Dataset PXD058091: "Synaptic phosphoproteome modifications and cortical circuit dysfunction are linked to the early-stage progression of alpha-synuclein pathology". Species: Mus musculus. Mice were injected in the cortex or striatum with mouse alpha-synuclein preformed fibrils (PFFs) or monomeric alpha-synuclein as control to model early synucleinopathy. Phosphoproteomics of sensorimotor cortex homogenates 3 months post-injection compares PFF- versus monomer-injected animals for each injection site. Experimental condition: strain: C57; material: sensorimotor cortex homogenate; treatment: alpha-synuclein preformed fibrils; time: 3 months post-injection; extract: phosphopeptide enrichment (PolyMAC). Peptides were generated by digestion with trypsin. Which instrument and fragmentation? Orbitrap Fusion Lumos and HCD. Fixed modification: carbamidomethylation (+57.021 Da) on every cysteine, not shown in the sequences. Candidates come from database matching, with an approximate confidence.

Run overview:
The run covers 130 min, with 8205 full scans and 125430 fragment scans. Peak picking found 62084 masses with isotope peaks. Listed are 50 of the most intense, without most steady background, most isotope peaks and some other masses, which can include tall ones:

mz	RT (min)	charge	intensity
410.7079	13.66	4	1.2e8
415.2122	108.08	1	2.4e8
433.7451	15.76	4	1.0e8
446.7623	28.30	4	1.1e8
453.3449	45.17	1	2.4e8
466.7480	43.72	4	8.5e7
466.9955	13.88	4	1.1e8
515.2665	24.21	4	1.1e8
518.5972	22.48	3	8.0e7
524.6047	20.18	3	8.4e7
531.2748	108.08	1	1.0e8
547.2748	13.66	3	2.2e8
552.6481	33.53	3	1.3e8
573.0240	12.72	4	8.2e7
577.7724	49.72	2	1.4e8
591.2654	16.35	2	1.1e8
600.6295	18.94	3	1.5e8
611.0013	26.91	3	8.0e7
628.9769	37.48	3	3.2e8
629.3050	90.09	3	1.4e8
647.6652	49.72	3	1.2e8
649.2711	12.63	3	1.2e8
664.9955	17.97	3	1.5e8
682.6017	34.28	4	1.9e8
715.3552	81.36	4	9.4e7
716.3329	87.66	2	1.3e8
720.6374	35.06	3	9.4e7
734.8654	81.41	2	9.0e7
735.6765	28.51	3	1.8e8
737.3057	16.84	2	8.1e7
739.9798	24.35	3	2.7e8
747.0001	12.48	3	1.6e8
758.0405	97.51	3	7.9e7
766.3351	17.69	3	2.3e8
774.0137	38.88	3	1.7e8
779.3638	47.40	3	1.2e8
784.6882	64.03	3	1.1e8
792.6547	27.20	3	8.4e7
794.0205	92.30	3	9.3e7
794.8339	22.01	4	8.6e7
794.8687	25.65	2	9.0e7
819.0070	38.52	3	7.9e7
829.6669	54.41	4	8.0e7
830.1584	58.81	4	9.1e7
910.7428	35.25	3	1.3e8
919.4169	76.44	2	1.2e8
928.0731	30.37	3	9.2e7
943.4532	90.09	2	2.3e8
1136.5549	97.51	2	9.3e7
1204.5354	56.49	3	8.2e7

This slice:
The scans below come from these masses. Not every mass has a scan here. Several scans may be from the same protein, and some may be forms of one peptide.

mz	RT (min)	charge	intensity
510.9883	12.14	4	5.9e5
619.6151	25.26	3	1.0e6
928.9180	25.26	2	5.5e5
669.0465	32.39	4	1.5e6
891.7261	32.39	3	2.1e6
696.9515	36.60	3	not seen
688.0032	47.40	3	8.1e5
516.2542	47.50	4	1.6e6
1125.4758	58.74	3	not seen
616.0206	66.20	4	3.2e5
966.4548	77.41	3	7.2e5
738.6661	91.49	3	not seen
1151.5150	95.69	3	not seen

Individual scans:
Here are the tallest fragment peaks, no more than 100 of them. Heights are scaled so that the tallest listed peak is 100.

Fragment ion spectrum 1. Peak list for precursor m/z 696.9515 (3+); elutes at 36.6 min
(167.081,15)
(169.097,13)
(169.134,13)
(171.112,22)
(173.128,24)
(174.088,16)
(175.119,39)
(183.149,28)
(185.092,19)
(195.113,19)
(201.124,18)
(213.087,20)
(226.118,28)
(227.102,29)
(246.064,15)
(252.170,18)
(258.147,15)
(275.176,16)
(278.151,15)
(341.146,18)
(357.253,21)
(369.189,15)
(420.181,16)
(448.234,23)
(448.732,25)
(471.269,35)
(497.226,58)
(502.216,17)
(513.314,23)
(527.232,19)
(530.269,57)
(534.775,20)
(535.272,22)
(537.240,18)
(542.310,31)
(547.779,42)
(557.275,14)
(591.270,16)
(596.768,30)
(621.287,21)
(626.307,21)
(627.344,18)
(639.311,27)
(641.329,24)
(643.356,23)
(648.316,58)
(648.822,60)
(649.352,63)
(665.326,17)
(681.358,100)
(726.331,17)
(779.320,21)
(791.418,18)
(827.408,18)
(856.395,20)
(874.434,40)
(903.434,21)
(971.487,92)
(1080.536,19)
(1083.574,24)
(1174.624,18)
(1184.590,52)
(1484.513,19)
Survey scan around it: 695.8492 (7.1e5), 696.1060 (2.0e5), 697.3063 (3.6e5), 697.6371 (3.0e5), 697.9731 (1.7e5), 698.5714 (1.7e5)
Peaks accounted for: no ion series assigned
Candidate: not identified

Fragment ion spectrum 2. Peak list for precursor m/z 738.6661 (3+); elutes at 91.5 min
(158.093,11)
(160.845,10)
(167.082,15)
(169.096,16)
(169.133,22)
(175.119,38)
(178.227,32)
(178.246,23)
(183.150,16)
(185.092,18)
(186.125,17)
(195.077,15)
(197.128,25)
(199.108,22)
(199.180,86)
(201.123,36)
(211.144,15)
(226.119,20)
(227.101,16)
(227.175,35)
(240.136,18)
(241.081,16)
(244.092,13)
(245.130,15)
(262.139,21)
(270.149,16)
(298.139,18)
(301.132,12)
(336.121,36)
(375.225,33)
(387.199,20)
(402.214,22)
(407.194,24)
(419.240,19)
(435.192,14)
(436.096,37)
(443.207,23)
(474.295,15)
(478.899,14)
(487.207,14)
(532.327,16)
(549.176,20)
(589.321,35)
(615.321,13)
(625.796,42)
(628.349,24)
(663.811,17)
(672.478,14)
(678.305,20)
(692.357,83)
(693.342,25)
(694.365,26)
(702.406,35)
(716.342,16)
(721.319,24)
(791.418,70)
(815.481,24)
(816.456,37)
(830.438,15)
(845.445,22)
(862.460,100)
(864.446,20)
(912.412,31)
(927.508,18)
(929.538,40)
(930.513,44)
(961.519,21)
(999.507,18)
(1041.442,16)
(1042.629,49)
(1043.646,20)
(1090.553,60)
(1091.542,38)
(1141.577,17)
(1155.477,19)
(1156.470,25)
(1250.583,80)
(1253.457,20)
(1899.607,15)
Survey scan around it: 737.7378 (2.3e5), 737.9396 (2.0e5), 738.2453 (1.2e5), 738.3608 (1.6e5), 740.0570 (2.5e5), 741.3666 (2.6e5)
Peaks accounted for: [(158.093, "y1-NH3+"), (175.119, "y1+"), (301.132, "b2+"), (402.214, "y3-NH3+"), (419.240, "y3+"), (487.207, "b3+"), (532.327, "y4+"), (692.357, "y5+"), (791.418, "y6+"), (845.445, "y7-NH3+"), (862.460, "y7+"), (912.412, "b7-H3PO4+"), (961.519, "y8+"), (1041.442, "b8-H3PO4+"), (1155.477, "b9-H3PO4+"), (1253.457, "b9+")]
Candidate: YHWQDS(ph)LENVAVCLPFR - 99%
Probable co-eluting peptide: LICCDILDVLDK (2+, m/z 738.88): b2+ 227.175, y2+ 262.139, y3+ 375.225, y4+ 474.295, y5+ 589.321, y6+ 702.406, y7+ 815.481, y8+ 930.513, y10+ 1250.583

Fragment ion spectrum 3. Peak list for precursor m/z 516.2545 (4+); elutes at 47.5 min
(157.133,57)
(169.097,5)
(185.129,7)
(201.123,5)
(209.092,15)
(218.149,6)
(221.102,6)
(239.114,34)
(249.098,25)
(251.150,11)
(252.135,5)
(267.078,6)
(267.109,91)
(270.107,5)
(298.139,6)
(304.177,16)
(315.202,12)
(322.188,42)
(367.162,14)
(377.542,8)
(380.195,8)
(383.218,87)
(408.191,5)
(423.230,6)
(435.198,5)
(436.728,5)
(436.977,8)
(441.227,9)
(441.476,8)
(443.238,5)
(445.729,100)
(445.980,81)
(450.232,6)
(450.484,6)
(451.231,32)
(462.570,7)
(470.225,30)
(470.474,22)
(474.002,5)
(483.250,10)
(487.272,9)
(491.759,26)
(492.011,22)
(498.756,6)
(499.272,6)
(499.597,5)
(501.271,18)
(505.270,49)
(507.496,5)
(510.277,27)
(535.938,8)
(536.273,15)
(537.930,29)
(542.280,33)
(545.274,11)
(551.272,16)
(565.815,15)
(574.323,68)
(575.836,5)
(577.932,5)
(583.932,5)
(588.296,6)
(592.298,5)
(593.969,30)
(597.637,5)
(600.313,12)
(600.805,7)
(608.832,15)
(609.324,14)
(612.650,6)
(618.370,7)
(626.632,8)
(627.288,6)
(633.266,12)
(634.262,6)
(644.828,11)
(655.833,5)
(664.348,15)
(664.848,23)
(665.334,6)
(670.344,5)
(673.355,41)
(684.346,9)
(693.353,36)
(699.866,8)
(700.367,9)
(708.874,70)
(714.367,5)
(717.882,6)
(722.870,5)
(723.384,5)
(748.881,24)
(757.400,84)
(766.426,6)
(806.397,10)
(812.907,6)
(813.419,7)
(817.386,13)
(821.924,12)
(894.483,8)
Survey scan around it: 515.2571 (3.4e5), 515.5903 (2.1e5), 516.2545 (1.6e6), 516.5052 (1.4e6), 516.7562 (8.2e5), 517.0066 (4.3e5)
Peaks accounted for: [(157.133, "a2+"), (185.129, "b2+"), (201.123, "y2-NH3+"), (218.149, "y2+"), (298.139, "int. EPA"), (304.177, "b3-H2O+"), (315.202, "y3+"), (322.188, "b3+"), (380.195, "int. IHE"), (383.218, "y6++"), (435.198, "int. HEPA"), (451.231, "b4+"), (470.225, "y15++++"), (470.474, "y15++++ isotope"), (491.759, "parent-H3PO4++++"), (492.011, "parent-H3PO4++++ isotope"), (537.930, "y13+++"), (565.815, "y9-NH3++"), (574.323, "y9++"), (608.832, "y10-H3PO4++"), (618.370, "y5+"), (626.632, "y15+++"), (673.355, "y11-H3PO4++"), (708.874, "y12-H3PO4++"), (757.400, "y13-H3PO4++"), (806.397, "y13++"), (817.386, "b8-H3PO4+"), (821.924, "y14-H3PO4++"), (894.483, "y7+")]
Candidate: AIHEPAES(ph)PREFFRPAK - 99%

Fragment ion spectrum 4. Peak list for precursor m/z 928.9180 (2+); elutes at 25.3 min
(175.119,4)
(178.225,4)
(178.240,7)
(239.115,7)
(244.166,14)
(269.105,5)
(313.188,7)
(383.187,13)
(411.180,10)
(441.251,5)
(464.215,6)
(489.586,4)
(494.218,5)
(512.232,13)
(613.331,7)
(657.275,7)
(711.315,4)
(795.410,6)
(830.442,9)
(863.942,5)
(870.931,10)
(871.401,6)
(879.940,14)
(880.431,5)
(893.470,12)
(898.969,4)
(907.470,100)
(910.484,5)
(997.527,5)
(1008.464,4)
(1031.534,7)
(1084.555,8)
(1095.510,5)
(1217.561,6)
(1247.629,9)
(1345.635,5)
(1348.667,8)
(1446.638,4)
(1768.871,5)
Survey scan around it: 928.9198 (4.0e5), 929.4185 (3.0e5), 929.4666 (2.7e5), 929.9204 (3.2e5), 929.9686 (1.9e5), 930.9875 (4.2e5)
Peaks accounted for: [(244.166, "y2+"), (313.188, "y3-H3PO4+"), (383.187, "a4+"), (411.180, "b4+"), (441.251, "y4-H3PO4+"), (494.218, "b5-H2O+"), (512.232, "b5+"), (613.331, "y6-H3PO4+"), (657.275, "b6-H2O+"), (711.315, "y6+"), (879.940, "parent-H3PO4++"), (910.484, "y9-H3PO4+"), (997.527, "y10-H3PO4+"), (1008.464, "y9+"), (1084.555, "y11-H3PO4+"), (1095.510, "y10+"), (1217.561, "b12+"), (1247.629, "y12-H3PO4+"), (1348.667, "y13-H3PO4+"), (1446.638, "y13+")]
Candidate: AAMHTYSSPTVATQS(ph)PK - 98%

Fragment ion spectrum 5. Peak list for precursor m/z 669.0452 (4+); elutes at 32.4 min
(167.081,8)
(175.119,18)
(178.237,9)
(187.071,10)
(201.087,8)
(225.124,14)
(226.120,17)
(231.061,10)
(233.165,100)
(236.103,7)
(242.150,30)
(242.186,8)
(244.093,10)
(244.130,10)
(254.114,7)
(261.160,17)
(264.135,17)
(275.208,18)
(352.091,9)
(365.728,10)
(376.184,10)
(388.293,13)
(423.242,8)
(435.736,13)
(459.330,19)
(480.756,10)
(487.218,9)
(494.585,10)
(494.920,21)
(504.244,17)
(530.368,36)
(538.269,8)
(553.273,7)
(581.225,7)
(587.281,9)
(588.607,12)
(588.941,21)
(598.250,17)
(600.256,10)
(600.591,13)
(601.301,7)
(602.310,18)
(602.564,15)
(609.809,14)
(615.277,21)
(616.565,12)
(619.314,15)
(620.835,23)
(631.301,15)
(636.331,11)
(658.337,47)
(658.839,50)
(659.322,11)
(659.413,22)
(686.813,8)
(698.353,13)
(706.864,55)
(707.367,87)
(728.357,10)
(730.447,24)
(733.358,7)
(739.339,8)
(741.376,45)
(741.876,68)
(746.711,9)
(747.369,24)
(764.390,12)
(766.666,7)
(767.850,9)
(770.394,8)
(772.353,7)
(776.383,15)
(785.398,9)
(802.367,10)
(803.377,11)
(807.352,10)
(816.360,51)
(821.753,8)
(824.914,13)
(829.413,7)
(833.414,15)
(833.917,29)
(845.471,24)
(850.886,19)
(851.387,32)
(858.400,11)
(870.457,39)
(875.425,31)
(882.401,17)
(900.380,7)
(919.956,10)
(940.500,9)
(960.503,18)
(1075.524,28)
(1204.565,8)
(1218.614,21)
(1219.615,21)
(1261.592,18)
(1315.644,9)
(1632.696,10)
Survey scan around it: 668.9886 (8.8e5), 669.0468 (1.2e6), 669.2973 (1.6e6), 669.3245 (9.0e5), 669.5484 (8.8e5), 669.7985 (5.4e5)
Peaks accounted for: [(233.165, "a2+"), (244.130, "b4-NH3++"), (261.160, "b2+"), (275.208, "y2+"), (365.728, "y7++"), (376.184, "b3+"), (388.293, "y3+"), (423.242, "y8++"), (459.330, "y4+"), (480.756, "y9++"), (487.218, "int. DKDQ"), (530.368, "y5+"), (538.269, "y10++"), (600.256, "y17+++"), (600.591, "y17+++ isotope"), (601.301, "b5-H2O+"), (619.314, "b5+"), (631.301, "y12++"), (659.413, "y6+"), (686.813, "y13-H2O++"), (730.447, "y7+"), (739.339, "y14++"), (747.369, "b6+"), (766.666, "y21+++"), (767.850, "y15++"), (802.367, "y16-H3PO4++"), (845.471, "y8+"), (850.886, "y17-H3PO4++"), (851.387, "y17-H3PO4++ isotope"), (858.400, "b7-NH3+"), (875.425, "b7+"), (960.503, "y9+"), (1075.524, "y10+"), (1204.565, "y11+"), (1261.592, "y12+")]
Candidate: FIDKDQQPS(ph)GSEGEDDDAEAALKK - 98%

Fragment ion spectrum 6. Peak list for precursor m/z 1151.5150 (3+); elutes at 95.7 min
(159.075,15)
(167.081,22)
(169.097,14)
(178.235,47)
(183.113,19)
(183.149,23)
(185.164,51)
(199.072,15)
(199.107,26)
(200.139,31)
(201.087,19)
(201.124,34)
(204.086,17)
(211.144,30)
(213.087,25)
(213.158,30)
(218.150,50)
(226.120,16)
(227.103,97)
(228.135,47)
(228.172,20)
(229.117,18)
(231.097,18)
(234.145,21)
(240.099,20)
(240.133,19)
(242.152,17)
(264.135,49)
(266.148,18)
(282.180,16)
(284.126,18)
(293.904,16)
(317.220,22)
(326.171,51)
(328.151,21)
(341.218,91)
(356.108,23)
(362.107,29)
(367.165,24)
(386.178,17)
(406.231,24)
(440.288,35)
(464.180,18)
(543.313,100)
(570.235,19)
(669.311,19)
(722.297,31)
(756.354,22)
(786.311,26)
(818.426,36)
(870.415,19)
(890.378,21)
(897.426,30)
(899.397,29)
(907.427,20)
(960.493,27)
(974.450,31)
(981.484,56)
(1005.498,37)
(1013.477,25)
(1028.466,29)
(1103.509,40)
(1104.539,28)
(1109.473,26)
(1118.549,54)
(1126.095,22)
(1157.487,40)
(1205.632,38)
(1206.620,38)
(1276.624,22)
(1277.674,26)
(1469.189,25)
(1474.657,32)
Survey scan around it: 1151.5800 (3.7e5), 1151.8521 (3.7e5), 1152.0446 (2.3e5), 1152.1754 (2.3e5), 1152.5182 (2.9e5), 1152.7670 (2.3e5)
Peaks accounted for: [(200.139, "y2-H2O+"), (201.124, "y2-NH3+"), (218.150, "y2+"), (317.220, "y3+"), (543.313, "y5+"), (818.426, "y8+"), (974.450, "b9+"), (981.484, "y9+"), (1109.473, "y20-H2O++"), (1474.657, "b13+")]
Candidate: IGFPETAEEELEEIASENSDS(ph)IYSSTPEVKA with an M+1 precursor - 40%; alternatively IGFPETAEEELEEIASENS(ph)DSIYSSTPEVKA with an M+1 precursor - 30%; alternatively IGFPETAEEELEEIAS(ph)ENSDSIYSSTPEVKA with an M+1 precursor - 20%
These differ only in where the modification sits.

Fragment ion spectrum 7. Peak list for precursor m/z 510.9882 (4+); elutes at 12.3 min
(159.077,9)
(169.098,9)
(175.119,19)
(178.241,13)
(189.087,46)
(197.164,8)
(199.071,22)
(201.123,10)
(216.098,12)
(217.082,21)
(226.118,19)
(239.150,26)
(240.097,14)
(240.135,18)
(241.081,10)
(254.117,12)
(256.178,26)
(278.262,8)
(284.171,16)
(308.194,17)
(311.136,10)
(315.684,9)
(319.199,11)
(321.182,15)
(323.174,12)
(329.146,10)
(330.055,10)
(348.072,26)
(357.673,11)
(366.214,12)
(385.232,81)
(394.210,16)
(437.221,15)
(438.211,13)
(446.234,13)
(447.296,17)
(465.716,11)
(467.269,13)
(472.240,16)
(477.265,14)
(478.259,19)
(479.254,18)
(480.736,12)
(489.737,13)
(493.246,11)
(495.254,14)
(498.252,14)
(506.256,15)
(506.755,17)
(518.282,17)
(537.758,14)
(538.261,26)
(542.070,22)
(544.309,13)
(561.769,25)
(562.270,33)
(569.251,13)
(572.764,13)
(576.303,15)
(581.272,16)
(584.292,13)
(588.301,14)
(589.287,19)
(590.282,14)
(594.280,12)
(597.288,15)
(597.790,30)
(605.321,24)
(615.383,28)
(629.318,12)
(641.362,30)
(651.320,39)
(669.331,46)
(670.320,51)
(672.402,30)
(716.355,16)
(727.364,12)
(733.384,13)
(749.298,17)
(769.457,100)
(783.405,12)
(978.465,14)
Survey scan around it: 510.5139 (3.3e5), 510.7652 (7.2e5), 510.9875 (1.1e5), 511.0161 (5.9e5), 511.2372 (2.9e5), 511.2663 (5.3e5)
Peaks accounted for: [(239.150, "b2-NH3+"), (256.178, "b2+"), (284.171, "y2+"), (437.221, "y8-H3PO4++"), (467.269, "b4+"), (480.736, "y9-H3PO4++"), (518.282, "y4+"), (537.758, "y10-H3PO4++"), (581.272, "y11-H3PO4++"), (605.321, "y5+"), (651.320, "b6-H2O+"), (669.331, "b6+"), (716.355, "y6-NH3+"), (733.384, "y6+")]
Candidate: VRPNSDLSNST(ph)GQSPHHK - 55%; alternatively VRPNSDLSNS(ph)TGQSPHHK - 20%; alternatively VRPNSDLSNSTGQS(ph)PHHK - 15%
These differ only in where the modification sits.

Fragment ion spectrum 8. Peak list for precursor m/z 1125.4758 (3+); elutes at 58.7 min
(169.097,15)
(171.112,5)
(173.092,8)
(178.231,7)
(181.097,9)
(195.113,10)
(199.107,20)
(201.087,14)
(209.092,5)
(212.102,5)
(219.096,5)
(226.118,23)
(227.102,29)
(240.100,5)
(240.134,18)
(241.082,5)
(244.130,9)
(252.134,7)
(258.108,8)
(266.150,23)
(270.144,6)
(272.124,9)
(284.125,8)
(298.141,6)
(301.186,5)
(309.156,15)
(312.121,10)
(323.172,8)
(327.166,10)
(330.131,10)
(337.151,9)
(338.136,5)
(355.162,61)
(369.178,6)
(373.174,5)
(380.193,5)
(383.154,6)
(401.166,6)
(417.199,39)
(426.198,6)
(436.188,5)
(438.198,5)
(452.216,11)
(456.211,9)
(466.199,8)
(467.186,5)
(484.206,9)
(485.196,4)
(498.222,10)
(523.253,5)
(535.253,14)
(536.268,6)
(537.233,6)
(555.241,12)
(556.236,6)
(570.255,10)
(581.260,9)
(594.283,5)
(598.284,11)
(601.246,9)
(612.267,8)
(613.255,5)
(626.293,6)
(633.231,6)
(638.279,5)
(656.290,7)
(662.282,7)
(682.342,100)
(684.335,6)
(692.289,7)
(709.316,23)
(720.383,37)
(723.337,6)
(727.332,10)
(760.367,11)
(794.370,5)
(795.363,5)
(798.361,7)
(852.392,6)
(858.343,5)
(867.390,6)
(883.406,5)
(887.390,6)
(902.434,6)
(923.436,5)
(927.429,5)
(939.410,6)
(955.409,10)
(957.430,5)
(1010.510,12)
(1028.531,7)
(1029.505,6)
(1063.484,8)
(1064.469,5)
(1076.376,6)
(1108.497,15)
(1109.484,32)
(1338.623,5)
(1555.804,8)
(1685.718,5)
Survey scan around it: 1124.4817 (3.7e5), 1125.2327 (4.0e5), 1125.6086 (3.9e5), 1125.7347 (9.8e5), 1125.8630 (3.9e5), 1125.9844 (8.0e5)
Peaks accounted for: no ion series assigned
Candidate: not identified

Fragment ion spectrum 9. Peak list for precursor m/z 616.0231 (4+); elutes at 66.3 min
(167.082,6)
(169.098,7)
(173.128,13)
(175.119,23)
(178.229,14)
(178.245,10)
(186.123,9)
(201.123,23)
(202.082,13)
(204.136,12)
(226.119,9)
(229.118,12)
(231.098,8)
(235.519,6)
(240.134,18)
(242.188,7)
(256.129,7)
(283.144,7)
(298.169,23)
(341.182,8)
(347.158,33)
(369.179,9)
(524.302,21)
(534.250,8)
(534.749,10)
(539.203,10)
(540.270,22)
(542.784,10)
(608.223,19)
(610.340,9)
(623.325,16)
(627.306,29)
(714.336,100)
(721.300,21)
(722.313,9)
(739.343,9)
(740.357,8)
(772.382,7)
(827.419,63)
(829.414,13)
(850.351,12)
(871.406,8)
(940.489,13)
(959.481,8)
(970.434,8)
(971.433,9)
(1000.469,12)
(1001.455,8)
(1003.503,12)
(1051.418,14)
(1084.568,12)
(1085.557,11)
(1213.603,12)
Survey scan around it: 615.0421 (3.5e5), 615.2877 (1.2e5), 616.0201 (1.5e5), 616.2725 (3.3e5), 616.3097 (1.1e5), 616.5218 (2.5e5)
Peaks accounted for: [(173.128, "int. SI-CO"), (175.119, "y1+"), (201.123, "int. SI"), (202.082, "int. SN"), (229.118, "int. VE"), (539.203, "b5+"), (540.270, "y4+"), (542.784, "y10++"), (608.223, "b6-H3PO4+"), (627.306, "y5+"), (714.336, "y6+"), (721.300, "b7-H3PO4+"), (827.419, "y7+"), (850.351, "b8-H3PO4+"), (940.489, "y8+"), (1051.418, "b10-H3PO4+"), (1084.568, "y10+"), (1213.603, "y11+")]
Candidate: RS(ph)SAGS(ph)LESNVEGSIISSPHMR - 45%; alternatively RSS(ph)AGS(ph)LESNVEGSIISSPHMR - 40%; alternatively RS(ph)S(ph)AGSLESNVEGSIISSPHMR - 10%
These differ only in where the modification sits.

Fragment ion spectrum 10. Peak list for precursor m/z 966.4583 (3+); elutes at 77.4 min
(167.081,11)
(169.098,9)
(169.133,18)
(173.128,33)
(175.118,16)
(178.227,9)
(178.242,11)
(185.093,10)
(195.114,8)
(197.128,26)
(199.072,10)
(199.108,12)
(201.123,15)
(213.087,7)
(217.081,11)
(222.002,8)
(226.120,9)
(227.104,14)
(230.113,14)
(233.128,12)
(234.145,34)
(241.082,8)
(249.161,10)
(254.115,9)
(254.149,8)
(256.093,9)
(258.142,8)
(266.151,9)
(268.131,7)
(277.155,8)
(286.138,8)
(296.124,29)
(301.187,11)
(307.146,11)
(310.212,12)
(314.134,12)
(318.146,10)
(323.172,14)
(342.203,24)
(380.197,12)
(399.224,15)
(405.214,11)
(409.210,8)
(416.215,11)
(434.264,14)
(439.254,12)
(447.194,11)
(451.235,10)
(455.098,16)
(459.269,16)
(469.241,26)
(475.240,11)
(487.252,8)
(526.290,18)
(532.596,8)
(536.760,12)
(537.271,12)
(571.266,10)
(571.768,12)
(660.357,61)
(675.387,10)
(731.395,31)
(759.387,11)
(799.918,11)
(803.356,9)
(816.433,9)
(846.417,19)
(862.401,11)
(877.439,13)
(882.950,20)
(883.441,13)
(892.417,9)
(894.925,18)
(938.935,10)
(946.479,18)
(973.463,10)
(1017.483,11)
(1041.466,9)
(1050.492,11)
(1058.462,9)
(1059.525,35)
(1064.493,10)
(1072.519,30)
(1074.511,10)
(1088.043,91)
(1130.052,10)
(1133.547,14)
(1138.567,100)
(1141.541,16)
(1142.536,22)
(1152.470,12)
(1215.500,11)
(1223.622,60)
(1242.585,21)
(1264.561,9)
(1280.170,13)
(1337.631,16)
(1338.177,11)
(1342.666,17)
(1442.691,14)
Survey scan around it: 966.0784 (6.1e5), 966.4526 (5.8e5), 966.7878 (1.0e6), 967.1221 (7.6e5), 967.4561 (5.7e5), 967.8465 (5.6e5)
Peaks accounted for: [(173.128, "a2+"), (201.123, "b2+"), (226.120, "int. GAP"), (230.113, "int. TGA"), (234.145, "y2+"), (258.142, "b3+"), (296.124, "int. ESP-H2O"), (310.212, "int. PVI"), (314.134, "int. ESP"), (318.146, "int. PYG"), (342.203, "int. VIE"), (416.215, "b5+"), (434.264, "y4+"), (439.254, "int. PVIE"), (469.241, "b6-H2O+"), (487.252, "b6+"), (526.290, "int. PVIES"), (536.760, "y10++"), (571.266, "y11-H3PO4++"), (571.768, "y11-H3PO4++ isotope"), (660.357, "y6+"), (731.395, "y7+"), (846.417, "y8+"), (1072.519, "y10+"), (1141.541, "y11-H3PO4+"), (1142.536, "y11-H3PO4+ isotope")]
Candidate: SLGTGAPVIESPYGESIS(ph)PEDAPESISK - 80%; alternatively SLGTGAPVIES(ph)PYGESISPEDAPESISK - 5%
These differ only in where the modification sits.

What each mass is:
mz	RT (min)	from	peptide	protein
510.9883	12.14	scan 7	VRPNSDLSNST(ph)GQSPHHK (site uncertain)	Mark3
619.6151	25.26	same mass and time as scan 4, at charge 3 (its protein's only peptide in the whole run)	AAMHTYSSPTVATQS(ph)PK	Ddx20 (rests on one peptide)
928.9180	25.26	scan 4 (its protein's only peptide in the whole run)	AAMHTYSSPTVATQS(ph)PK	Ddx20 (rests on one peptide)
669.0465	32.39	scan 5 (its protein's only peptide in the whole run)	FIDKDQQPS(ph)GSEGEDDDAEAALKK	Thumpd1 (rests on one peptide)
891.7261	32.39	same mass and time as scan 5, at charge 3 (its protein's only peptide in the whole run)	FIDKDQQPS(ph)GSEGEDDDAEAALKK	Thumpd1 (rests on one peptide)
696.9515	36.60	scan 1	not assigned	-
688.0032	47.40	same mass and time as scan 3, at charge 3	AIHEPAES(ph)PREFFRPAK	Znf365
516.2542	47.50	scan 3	AIHEPAES(ph)PREFFRPAK	Znf365
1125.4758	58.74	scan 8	not assigned	-
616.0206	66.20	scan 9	RS(ph)SAGS(ph)LESNVEGSIISSPHMR (site uncertain)	Iqsec1
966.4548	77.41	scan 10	SLGTGAPVIESPYGESIS(ph)PEDAPESISK (site uncertain)	Cstf2
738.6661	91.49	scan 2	YHWQDS(ph)LENVAVCLPFR	Znf365
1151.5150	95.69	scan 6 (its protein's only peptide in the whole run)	IGFPETAEEELEEIASENSDS(ph)IYSSTPEVKA with an M+1 precursor (site uncertain)	Strap (rests on one peptide)

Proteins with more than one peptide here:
- Scans 2 and 3: 2 peptides of Protein ZNF365 (Znf365, Q8BG89). These scans cover residues 11-27 and 363-379 of its 408 residues.